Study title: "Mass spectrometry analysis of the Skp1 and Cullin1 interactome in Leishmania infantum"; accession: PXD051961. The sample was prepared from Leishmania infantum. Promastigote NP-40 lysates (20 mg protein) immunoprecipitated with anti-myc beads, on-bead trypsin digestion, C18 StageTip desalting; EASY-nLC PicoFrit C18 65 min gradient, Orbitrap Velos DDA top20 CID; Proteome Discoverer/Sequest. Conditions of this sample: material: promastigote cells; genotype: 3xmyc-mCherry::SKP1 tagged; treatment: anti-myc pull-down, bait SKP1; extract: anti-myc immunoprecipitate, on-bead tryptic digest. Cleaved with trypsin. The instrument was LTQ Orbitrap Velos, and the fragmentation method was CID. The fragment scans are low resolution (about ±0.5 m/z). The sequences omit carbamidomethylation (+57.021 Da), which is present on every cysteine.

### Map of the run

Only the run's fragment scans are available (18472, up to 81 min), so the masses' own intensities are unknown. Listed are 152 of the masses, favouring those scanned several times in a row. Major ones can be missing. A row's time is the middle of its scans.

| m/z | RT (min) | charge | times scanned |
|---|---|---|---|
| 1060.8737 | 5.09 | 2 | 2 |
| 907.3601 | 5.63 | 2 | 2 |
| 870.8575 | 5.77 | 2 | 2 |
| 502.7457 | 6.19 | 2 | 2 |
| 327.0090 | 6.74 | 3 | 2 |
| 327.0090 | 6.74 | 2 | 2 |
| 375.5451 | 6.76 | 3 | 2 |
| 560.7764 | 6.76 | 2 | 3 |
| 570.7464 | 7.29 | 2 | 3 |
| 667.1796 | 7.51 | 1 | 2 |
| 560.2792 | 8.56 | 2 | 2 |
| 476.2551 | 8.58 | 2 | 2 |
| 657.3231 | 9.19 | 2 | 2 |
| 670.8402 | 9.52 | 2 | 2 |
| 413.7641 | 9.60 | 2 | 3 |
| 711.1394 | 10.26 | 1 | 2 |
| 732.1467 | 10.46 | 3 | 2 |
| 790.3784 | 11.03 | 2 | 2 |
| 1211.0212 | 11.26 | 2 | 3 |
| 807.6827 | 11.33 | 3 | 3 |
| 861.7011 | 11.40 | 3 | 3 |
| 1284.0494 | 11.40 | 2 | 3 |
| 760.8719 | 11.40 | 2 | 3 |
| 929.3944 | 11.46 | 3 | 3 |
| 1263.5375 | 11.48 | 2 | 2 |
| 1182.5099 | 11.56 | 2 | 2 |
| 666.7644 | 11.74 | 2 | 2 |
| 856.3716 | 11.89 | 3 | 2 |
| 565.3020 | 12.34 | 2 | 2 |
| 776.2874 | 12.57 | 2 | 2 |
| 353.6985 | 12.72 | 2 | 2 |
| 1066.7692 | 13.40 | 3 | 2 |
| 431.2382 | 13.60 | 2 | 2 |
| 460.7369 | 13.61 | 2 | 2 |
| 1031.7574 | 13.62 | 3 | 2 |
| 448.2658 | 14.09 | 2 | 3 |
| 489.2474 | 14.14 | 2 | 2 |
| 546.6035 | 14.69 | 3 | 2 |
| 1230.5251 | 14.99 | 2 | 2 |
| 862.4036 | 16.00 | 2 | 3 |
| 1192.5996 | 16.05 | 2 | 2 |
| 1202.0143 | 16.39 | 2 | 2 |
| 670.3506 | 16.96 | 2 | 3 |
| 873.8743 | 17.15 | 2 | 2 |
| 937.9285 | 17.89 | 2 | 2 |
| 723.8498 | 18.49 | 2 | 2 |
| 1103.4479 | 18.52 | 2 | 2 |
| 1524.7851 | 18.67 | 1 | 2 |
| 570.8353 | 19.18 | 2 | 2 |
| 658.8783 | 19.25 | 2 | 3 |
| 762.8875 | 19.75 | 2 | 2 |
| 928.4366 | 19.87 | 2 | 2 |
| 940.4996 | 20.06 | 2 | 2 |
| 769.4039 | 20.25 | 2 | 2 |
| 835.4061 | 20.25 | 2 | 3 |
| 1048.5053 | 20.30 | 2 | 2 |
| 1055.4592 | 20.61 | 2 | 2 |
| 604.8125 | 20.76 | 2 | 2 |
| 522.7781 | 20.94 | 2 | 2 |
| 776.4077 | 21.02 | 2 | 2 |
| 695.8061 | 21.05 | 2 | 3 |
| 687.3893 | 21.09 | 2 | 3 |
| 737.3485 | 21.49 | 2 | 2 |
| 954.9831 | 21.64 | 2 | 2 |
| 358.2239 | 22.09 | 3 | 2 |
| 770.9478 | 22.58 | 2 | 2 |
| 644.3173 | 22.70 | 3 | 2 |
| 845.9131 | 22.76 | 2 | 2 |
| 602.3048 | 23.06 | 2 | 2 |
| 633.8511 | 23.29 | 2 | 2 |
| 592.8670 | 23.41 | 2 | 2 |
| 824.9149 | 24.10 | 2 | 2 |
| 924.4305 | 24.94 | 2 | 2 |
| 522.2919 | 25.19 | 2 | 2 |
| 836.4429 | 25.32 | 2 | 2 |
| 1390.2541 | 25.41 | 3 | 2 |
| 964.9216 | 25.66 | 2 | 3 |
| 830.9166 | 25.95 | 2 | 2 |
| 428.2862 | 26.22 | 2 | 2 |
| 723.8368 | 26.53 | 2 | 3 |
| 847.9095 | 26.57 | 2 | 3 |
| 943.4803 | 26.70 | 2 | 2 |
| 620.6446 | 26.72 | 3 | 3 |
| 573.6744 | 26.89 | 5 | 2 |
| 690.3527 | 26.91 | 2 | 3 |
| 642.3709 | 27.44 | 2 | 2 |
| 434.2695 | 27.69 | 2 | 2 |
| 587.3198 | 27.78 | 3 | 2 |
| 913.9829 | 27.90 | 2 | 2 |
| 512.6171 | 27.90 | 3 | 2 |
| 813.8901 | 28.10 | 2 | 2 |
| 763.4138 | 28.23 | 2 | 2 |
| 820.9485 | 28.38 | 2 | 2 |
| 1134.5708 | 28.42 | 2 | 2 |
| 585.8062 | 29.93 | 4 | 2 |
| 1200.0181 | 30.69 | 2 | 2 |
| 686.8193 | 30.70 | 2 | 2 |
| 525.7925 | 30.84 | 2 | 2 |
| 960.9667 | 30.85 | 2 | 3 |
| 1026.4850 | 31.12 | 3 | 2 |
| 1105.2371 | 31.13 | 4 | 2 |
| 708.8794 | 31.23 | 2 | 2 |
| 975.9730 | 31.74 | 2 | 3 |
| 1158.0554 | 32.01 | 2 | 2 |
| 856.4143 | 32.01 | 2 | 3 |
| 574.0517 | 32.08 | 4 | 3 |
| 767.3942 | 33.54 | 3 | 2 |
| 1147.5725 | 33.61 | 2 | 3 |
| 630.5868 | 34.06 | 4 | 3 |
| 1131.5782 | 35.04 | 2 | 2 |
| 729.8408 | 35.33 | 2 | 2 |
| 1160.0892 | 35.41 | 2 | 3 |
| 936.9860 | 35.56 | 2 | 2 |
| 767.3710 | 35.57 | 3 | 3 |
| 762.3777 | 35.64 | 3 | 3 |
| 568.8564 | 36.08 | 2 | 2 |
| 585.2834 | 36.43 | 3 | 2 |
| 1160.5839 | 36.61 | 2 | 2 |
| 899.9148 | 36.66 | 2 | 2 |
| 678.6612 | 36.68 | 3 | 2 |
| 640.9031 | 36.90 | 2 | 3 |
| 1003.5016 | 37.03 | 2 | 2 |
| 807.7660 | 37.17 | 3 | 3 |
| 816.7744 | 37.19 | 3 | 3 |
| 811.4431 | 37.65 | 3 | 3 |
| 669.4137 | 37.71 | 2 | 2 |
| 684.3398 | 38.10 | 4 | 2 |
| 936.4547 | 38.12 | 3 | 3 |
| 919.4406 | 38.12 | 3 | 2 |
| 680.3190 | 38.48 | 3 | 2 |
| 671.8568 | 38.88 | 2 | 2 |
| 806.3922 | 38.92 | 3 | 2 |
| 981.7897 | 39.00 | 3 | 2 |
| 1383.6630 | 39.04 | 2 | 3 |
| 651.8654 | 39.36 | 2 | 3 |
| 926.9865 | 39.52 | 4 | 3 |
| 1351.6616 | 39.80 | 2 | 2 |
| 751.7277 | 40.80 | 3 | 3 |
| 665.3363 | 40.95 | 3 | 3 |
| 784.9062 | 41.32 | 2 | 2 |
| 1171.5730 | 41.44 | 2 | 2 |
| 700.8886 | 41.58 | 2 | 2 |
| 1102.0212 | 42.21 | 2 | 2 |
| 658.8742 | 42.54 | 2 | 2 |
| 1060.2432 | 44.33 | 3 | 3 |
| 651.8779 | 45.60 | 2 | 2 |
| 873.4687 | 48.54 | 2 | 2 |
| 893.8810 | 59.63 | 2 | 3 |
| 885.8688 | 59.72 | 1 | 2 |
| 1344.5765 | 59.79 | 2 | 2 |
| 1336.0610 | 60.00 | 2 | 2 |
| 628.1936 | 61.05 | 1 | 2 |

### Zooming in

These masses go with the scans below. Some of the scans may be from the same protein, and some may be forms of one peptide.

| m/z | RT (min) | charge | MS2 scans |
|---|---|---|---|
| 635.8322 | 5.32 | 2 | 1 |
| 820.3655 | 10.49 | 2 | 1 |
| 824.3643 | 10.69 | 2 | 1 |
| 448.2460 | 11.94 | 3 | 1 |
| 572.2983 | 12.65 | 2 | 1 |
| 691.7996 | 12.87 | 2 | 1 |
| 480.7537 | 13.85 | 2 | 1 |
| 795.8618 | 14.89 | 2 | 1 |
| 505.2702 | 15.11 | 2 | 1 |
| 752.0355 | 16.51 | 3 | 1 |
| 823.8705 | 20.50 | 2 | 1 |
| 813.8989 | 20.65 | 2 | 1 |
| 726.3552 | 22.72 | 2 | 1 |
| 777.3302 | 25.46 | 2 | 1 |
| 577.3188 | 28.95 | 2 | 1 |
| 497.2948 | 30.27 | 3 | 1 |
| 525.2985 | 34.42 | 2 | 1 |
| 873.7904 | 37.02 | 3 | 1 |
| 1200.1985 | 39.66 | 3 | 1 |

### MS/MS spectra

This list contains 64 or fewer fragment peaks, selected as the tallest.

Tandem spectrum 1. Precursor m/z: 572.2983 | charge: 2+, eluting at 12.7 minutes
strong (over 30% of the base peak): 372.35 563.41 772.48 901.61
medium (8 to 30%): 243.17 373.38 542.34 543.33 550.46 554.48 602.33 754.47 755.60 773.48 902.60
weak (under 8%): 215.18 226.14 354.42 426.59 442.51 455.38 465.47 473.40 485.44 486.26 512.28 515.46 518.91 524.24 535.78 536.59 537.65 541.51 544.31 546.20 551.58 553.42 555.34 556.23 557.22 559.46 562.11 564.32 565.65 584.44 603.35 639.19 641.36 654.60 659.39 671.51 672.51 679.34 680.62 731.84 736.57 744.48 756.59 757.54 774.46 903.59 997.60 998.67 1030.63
Putative IDs:
* LEETEGIPQK (almost certain)
Explained peaks:
372.35 y3
485.44 y4
542.34 y5
671.51 y6
772.48 y7
901.61 y8
1030.63 y9
243.17 b2
473.40 b4
602.33 b5
659.39 b6
997.60 b9
455.38 b4-H2O
584.44 b5-H2O
641.36 b6-H2O
215.18 a2
744.48 a7
754.47 b7-H2O or y7-H2O
563.41 precursor-H2O^2
373.38 y3 iso1
603.35 b5 iso1
672.51 y6 iso1
773.48 y7 iso1
902.60 y8 iso1
998.67 b9 iso1

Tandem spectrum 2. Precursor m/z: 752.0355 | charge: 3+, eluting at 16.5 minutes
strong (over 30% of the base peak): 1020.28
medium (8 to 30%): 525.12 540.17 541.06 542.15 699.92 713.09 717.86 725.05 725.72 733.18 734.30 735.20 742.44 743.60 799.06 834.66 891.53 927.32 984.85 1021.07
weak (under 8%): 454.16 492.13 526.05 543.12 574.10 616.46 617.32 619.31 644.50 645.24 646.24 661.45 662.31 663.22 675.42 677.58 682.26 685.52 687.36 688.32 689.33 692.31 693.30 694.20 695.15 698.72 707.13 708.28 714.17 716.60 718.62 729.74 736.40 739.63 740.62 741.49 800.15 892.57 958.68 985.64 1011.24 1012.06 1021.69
Putative IDs:
* TLADANATAAGGSNGGEISSVHPR via the M+1 peak (highly likely)
Explained peaks:
713.09 y15^2
799.06 y17^2
834.66 y18^2
891.53 y19^2
927.32 y20^2
984.85 y21^2
1020.28 y22^2

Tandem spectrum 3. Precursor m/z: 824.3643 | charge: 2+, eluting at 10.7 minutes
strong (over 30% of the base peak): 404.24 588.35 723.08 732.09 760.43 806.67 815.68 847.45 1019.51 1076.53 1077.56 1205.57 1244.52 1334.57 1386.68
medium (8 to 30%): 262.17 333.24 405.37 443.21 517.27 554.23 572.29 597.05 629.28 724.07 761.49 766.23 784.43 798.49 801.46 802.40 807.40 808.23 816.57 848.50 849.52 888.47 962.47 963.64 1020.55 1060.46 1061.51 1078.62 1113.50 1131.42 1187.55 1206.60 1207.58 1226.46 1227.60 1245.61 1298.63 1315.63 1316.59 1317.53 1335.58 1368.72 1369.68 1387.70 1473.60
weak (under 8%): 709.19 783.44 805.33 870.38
Putative IDs:
* GQQEEGGDSGDALAASR (almost certain)
Explained peaks:
262.17 y2
333.24 y3
404.24 y4
517.27 y5
588.35 y6
760.43 y8
847.45 y9
962.47 y10
1019.51 y11
1076.53 y12
1205.57 y13
1334.57 y14
732.09 y15^2
443.21 b4
572.29 b5
629.28 b6
801.46 b8
888.47 b9
1060.46 b11
1131.42 b12
1244.52 b13
1315.63 b14
1386.68 b15
1473.60 b16
1187.55 y13-H2O
554.23 b5-H2O
783.44 b8-H2O
870.38 b9-H2O
1113.50 b12-H2O
1226.46 b13-H2O
1298.63 b14-NH3
1369.68 b15-NH3
815.68 precursor-H2O^2
405.37 y4 iso1
761.49 y8 iso1
802.40 b8 iso1
848.50 y9 iso1
963.64 y10 iso1
1020.55 y11 iso1
1061.51 b11 iso1
1077.56 y12 iso1
1206.60 y13 iso1
1227.60 b13-H2O iso1
1245.61 b13 iso1
1335.58 y14 iso1
1387.70 b15 iso1

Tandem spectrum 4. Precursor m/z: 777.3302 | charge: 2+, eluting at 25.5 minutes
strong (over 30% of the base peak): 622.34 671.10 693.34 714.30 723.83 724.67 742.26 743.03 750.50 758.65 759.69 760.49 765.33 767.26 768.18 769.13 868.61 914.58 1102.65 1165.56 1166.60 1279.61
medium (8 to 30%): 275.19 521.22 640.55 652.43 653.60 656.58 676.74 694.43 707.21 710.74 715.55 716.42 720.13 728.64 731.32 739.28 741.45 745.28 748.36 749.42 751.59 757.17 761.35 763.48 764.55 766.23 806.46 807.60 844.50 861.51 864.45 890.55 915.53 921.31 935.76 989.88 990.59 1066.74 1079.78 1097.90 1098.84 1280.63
Putative IDs:
* NCNPFDLATCDAR (almost certain)
Explained peaks:
521.22 y4
622.34 y5
693.34 y6
806.46 y7
921.31 y8
1165.56 y10
1279.61 y11
640.55 y11^2
275.19 b2
748.36 b6
861.51 b7
731.32 b6-NH3
768.18 precursor-H2O^2
694.43 y6 iso1
807.60 y7 iso1
1166.60 y10 iso1
1280.63 y11 iso1

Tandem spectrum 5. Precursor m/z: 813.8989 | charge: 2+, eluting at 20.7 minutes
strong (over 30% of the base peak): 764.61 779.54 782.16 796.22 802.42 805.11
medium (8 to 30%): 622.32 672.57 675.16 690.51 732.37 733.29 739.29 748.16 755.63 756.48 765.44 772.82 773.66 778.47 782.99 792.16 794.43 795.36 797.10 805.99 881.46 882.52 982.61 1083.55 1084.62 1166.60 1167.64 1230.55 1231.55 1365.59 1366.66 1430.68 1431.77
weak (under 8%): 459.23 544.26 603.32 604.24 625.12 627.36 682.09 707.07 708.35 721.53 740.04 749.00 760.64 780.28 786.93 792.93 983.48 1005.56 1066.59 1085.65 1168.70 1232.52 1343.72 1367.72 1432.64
Putative IDs:
* VPSIM[Oxidation]TTCVYGGTPK (almost certain)
Explained peaks:
459.23 y5
622.32 y6
721.53 y7
881.46 y8
982.61 y9
1083.55 y10
1230.55 y11
1343.72 y12
672.57 y12^2
1430.68 y13
764.61 y14^2
544.26 b5
1005.56 b9
604.24 y6-H2O
1066.59 y10-NH3
627.36 b6-H2O
1365.59 b13-H2O
805.11 precursor-H2O^2
882.52 y8 iso1
983.48 y9 iso1
1084.62 y10 iso1
1231.55 y11 iso1
1366.66 b13-H2O iso1
1431.77 y13 iso1

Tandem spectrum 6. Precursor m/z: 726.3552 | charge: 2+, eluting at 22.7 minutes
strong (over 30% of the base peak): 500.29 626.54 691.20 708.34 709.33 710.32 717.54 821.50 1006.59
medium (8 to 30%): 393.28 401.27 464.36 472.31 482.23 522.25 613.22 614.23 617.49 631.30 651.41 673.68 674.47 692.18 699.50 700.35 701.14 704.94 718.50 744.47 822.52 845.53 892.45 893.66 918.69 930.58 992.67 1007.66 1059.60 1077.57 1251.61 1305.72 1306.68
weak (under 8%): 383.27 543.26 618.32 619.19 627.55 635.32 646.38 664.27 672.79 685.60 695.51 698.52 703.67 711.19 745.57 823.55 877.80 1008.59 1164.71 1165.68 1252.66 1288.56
Putative IDs:
* AESSANALGEEFVK (almost certain)
Explained peaks:
393.28 y3
522.25 y4
651.41 y5
708.34 y6
821.50 y7
892.45 y8
1006.59 y9
1077.57 y10
1164.71 y11
1251.61 y12
626.54 y12^2
691.20 y13^2
631.30 b7
744.47 b8
930.58 b10
1305.72 b13
543.26 b6-NH3
613.22 b7-H2O
614.23 b7-NH3
1288.56 b13-NH3
1059.60 b11 or y10-H2O
717.54 precursor-H2O^2
822.52 y7 iso1
1007.66 y9 iso1
1252.66 y12 iso1
1306.68 b13 iso1

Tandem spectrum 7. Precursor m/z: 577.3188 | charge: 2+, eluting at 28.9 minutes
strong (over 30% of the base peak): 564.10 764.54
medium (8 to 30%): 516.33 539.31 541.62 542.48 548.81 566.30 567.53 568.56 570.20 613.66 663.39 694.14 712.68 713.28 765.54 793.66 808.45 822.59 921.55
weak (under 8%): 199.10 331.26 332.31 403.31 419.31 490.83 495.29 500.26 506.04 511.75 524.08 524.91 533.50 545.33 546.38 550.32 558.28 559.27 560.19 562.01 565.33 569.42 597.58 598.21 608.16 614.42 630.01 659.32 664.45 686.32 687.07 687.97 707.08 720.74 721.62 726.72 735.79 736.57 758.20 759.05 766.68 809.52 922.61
Putative IDs:
* TMISLLYANK (highly likely)
Explained peaks:
495.29 y4
808.45 y7
921.55 y8
546.38 b5
659.32 b6
822.59 b7
568.56 precursor-H2O^2
809.52 y7 iso1
922.61 y8 iso1

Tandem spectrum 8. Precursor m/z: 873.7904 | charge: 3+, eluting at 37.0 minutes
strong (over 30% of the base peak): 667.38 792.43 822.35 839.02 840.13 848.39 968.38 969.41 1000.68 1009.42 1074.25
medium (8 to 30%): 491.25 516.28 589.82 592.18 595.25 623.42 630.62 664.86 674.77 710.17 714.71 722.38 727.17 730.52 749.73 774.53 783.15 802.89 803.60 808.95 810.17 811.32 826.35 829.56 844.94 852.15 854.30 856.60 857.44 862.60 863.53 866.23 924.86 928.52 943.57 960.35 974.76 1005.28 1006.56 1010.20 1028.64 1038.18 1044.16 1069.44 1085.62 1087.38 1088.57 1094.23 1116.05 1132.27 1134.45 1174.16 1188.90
Putative IDs: no reliable match

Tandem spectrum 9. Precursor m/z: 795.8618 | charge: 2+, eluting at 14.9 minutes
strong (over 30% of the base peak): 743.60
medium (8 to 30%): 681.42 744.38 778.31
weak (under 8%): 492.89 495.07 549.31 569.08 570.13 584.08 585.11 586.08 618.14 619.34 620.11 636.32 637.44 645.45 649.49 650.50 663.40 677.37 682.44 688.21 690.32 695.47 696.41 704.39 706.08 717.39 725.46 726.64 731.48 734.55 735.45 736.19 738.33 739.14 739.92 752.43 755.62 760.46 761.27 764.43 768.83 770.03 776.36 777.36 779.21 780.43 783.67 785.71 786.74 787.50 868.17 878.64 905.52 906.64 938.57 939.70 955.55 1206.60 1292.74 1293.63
Putative IDs:
* NPSSGNEGLVSCDVR (almost certain)
Explained peaks:
636.32 y5
905.52 y8
1292.74 y12
739.14 y14^2
743.60 b8
681.42 y13-H2O^2
637.44 y5 iso1
906.64 y8 iso1
1293.63 y12 iso1

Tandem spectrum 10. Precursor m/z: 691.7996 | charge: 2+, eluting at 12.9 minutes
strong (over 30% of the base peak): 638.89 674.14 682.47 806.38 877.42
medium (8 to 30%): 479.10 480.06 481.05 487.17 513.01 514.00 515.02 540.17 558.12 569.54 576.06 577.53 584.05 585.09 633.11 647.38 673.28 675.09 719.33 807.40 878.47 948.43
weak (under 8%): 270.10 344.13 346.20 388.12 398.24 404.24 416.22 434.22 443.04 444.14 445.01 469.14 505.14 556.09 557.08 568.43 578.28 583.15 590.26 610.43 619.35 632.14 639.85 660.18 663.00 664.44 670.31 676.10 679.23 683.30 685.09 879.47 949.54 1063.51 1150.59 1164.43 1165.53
Putative IDs:
* SGSSDAASEDAWAK via the M+1 peak (almost certain)
Explained peaks:
404.24 y3
590.26 y5
719.33 y6
806.38 y7
877.42 y8
948.43 y9
1063.51 y10
1150.59 y11
619.35 y12^2
434.22 b5
505.14 b6
1164.43 b12
638.89 y13-H2O^2
416.22 b5-H2O
487.17 b6-H2O
558.12 b7-H2O
576.06 y11^2 or b7
682.47 precursor-H2O^2
807.40 y7 iso1
878.47 y8 iso1
949.54 y9 iso1
1165.53 b12 iso1

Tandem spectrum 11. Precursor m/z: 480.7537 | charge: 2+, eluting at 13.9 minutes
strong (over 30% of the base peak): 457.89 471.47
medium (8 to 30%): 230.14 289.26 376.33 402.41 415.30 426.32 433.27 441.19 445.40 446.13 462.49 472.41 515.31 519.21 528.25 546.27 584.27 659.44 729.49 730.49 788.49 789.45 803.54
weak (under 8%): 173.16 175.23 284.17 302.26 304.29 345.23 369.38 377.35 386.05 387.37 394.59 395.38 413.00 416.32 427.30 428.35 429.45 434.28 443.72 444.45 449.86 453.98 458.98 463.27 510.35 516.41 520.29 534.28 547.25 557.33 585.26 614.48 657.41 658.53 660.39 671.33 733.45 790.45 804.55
Putative IDs:
* ATELLEER (almost certain)
Explained peaks:
175.23 y1
304.29 y2
433.27 y3
546.27 y4
659.44 y5
788.49 y6
445.40 y7^2
173.16 b2
302.26 b3
415.30 b4
657.41 b6
284.17 b3-H2O
510.35 b5-H2O
528.25 b5 or y4-H2O
471.47 precursor-H2O^2
434.28 y3 iso1
547.25 y4 iso1
660.39 y5 iso1

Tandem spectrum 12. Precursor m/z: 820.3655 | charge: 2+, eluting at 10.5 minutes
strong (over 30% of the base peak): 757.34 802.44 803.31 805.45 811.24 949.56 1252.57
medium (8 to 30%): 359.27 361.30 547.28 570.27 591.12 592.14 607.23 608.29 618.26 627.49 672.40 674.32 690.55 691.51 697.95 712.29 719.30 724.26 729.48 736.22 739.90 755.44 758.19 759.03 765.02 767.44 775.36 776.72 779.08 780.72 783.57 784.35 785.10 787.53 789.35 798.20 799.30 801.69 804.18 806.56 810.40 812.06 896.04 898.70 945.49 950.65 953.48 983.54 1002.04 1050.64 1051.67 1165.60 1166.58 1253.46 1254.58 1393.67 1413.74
Putative IDs:
* ESGISDTGSNGSSVDAR via the M+1 peak (almost certain)
Explained peaks:
361.30 y3
547.28 y5
691.51 y7
805.45 y8
949.56 y10
1050.64 y11
1165.60 y12
1252.57 y13
755.44 y16^2
1393.67 b15
672.40 b7-H2O
729.48 b8-H2O
359.27 a4
811.24 precursor-H2O^2
806.56 y8 iso1
950.65 y10 iso1
1051.67 y11 iso1
1166.58 y12 iso1
1253.46 y13 iso1

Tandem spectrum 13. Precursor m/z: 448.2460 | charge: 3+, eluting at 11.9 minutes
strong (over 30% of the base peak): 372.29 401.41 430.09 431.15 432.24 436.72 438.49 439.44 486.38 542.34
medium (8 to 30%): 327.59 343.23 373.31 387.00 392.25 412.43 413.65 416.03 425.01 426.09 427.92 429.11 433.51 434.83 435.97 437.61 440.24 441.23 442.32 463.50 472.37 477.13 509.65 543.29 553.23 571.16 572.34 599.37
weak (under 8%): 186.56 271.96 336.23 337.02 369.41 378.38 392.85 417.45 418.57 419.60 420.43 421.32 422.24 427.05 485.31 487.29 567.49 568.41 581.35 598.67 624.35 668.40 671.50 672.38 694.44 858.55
Against scan 1, the neutral mass is about 199.13 Da heavier. The peaks in common include that scan's y3, y4, y5 and y6. Moved by the same mass: that scan's b6 to 858.55 (b8 here).
Putative IDs:
* AKLEETEGIPQK (almost certain)
Explained peaks:
372.29 y3
485.31 y4
542.34 y5
671.50 y6
336.23 y6^2
387.00 y7^2
572.34 y10^2
571.16 b5
401.41 b7^2
858.55 b8
430.09 b8^2
486.38 b9^2
392.25 b7-H2O^2
373.31 y3 iso1
543.29 y5 iso1

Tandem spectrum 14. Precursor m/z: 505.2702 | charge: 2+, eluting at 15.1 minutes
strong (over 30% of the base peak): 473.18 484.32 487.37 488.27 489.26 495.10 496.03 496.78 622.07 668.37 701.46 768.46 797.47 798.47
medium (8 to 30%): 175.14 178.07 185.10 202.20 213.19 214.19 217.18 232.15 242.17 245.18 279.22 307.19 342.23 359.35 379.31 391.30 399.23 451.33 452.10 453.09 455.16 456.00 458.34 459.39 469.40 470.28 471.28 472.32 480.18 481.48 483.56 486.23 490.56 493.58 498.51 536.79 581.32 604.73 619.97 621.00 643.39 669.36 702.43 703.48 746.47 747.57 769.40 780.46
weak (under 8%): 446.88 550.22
Putative IDs:
* VLESTTFGR (almost certain)
Explained peaks:
175.14 y1
232.15 y2
379.31 y3
480.18 y4
581.32 y5
668.37 y6
797.47 y7
456.00 y8^2
213.19 b2
342.23 b3
446.88 y8-H2O^2
185.10 a2
496.03 precursor-H2O^2
669.36 y6 iso1
798.47 y7 iso1

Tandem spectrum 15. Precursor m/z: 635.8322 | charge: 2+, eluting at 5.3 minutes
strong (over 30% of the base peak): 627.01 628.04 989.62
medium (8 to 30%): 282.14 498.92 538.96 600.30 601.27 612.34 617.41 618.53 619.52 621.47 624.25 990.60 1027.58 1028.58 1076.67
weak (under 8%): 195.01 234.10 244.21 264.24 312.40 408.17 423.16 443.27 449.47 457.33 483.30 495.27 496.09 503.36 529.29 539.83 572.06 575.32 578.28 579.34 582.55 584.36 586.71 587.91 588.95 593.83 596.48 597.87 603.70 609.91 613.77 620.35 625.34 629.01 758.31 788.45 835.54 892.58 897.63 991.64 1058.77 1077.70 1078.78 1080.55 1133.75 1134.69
Putative IDs:
* HGSPGPSPAPAAPK (almost certain)
Explained peaks:
244.21 y2
483.30 y5
835.54 y9
892.58 y10
989.62 y11
1076.67 y12
538.96 y12^2
1133.75 y13
282.14 b3
620.35 b7
788.45 b9
1027.58 b12
264.24 b3-H2O
627.01 precursor-H2O^2
990.60 y11 iso1
1028.58 b12 iso1
1077.70 y12 iso1
1134.69 y13 iso1

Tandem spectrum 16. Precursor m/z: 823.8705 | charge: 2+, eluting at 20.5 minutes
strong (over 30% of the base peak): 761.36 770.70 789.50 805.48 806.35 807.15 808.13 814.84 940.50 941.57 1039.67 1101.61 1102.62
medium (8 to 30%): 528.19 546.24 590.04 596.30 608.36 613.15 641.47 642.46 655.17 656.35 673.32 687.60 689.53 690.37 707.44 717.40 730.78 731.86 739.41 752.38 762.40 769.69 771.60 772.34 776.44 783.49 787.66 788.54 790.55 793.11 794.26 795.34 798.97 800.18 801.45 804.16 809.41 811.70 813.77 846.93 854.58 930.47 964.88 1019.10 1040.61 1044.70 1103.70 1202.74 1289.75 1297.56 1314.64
Putative IDs:
* NNESYVSYEEVASR (almost certain)
Explained peaks:
940.50 y8
1039.67 y9
1202.74 y10
1289.75 y11
608.36 b5
707.44 b6
1314.64 b11
776.44 b7-H2O
690.37 b6-NH3 or y6
814.84 precursor-H2O^2
941.57 y8 iso1
1040.61 y9 iso1

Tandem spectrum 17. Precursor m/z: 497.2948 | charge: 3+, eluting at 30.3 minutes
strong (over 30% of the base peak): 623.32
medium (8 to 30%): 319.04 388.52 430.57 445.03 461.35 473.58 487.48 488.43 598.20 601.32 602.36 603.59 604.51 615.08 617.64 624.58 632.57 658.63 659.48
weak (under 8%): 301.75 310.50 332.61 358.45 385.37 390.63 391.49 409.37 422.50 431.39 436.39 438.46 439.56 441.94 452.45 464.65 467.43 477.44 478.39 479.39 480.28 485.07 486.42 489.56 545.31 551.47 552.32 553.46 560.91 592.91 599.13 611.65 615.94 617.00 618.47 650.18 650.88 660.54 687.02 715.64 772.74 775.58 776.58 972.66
Putative IDs:
* LIVHLAQLGCLPR (almost certain)
Explained peaks:
385.37 y3
545.31 y4
602.36 y5
632.57 y11^2
775.58 b7
388.52 b7^2
445.03 b8^2
473.58 b9^2
553.46 b10^2
658.63 b12^2
623.32 y11-H2O^2
776.58 b7 iso1

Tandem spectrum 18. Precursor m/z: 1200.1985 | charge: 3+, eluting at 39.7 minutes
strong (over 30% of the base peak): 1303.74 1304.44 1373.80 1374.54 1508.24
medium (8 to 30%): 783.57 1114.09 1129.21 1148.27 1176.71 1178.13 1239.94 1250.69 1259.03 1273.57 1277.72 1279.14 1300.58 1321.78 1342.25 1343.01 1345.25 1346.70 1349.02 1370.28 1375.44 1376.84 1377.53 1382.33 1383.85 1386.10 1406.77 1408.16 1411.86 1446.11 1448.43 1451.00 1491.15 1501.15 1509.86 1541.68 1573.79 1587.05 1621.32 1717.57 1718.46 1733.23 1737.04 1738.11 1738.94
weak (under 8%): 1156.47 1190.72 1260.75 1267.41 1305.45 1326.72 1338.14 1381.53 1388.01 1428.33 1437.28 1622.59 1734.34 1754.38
Putative IDs:
* HGSSSGSSSHYGQHGSGSRQSSGHGRQGSGSGQSPSR via the M+2 peak (about even)
Explained peaks:
1260.75 y13
1541.68 y16
1411.86 b29^2

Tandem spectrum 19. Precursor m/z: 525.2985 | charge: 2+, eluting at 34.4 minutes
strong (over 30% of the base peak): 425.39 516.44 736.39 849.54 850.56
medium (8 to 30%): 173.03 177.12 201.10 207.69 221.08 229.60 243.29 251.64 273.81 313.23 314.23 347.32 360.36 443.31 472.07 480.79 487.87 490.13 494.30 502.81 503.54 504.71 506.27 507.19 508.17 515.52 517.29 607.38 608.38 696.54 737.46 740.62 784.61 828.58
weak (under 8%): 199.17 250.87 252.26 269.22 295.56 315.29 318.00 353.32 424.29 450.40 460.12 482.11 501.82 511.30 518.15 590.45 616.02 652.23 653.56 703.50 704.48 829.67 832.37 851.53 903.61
Putative IDs:
* SLIEFLEAK (almost certain)
Explained peaks:
347.32 y3
607.38 y5
736.39 y6
849.54 y7
425.39 y7^2
201.10 b2
314.23 b3
443.31 b4
703.50 b6
903.61 b8
516.44 precursor-H2O^2
737.46 y6 iso1
850.56 y7 iso1

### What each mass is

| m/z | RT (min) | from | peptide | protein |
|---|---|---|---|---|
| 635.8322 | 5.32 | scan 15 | HGSPGPSPAPAAPK | Mkiaa0324_protein-like_protein (A0A6L0XUB1) |
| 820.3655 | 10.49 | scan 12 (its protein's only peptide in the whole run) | ESGISDTGSNGSSVDAR via the M+1 peak | Mitochondrial_RNA_binding_complex_1_subunit (A0A6L0XN28) (rests on one peptide) |
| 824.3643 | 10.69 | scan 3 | GQQEEGGDSGDALAASR | U3 small nucleolar RNA-associated protein 6 N-terminal domain-containing protein (A4IB97) |
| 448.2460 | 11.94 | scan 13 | AKLEETEGIPQK | Ubiquitin-like_protein (A0A6L0XQB1) |
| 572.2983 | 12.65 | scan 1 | LEETEGIPQK | Ubiquitin-like_protein (A0A6L0XQB1) |
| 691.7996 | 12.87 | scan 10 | SGSSDAASEDAWAK via the M+1 peak | U3 small nucleolar RNA-associated protein 6 N-terminal domain-containing protein (A4IB97) |
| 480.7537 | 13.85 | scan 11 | ATELLEER | Mkiaa0324_protein-like_protein (A0A6L0XUB1) |
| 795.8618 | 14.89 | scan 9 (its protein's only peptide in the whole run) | NPSSGNEGLVSCDVR | Hypothetical_protein_-_conserved (A0A6L0XJ87) (rests on one peptide) |
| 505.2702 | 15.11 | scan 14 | VLESTTFGR | Trifunctional_enzyme_alpha_subunit_-_mitochondrial_precursor-like_protein (A0A6L0XL90) |
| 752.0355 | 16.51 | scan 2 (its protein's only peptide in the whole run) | TLADANATAAGGSNGGEISSVHPR via the M+1 peak | Hypothetical_protein_-_conserved (A0A6L0WIK2) (rests on one peptide) |
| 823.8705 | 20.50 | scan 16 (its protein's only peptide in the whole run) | NNESYVSYEEVASR | Repeat_of_uncharacterized_function_(DUF1126)/EF-hand_domain_pair_-_putative (A0A6L0XHG9) (rests on one peptide) |
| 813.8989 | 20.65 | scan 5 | VPSIM[Oxidation]TTCVYGGTPK | RNA helicase (A4HT33) |
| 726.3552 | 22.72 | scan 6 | AESSANALGEEFVK | Trifunctional_enzyme_alpha_subunit_-_mitochondrial_precursor-like_protein (A0A6L0XL90) |
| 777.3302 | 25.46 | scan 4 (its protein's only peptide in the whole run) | NCNPFDLATCDAR | Hypothetical_protein_-_conserved (A0A6L0XRQ3) (rests on one peptide) |
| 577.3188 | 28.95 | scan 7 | TMISLLYANK | cytochrome-b5 reductase (A4HZV5) |
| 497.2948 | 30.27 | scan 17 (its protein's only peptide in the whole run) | LIVHLAQLGCLPR | Phosphotransferase (A0A6L0XDS7) (rests on one peptide) |
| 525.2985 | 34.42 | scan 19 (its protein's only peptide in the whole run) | SLIEFLEAK | Cytoplasmic dynein 2 heavy chain 1 (A4I2W5) (rests on one peptide) |
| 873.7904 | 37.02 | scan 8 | no label | - |
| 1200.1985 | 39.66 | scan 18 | HGSSSGSSSHYGQHGSGSRQSSGHGRQGSGSGQSPSR via the M+2 peak (uncertain) | HRNR of Homo sapiens, a contaminant, if the peptide is right |

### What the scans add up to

- Scans 1 and 13: 2 peptides of Ubiquitin-like_protein (LINF_340026400, A0A6L0XQB1). These scans cover residues 31-42 of its 80 residues.
- Scans 3 and 10: 2 peptides of U3 small nucleolar RNA-associated protein 6 N-terminal domain-containing protein (LINJ_35_1980, A4IB97). These scans cover residues 662-678 and 716-729 of its 1061 residues.
- Scans 6 and 14: 2 peptides of Trifunctional_enzyme_alpha_subunit_-_mitochondrial_precursor-like_protein (LINF_260020500, A0A6L0XL90). These scans cover residues 4-17 and 212-220 of its 726 residues.
- Scans 11 and 15: 2 peptides of Mkiaa0324_protein-like_protein (LINF_360068000, A0A6L0XUB1). These scans cover residues 381-388 and 412-425 of its 500 residues.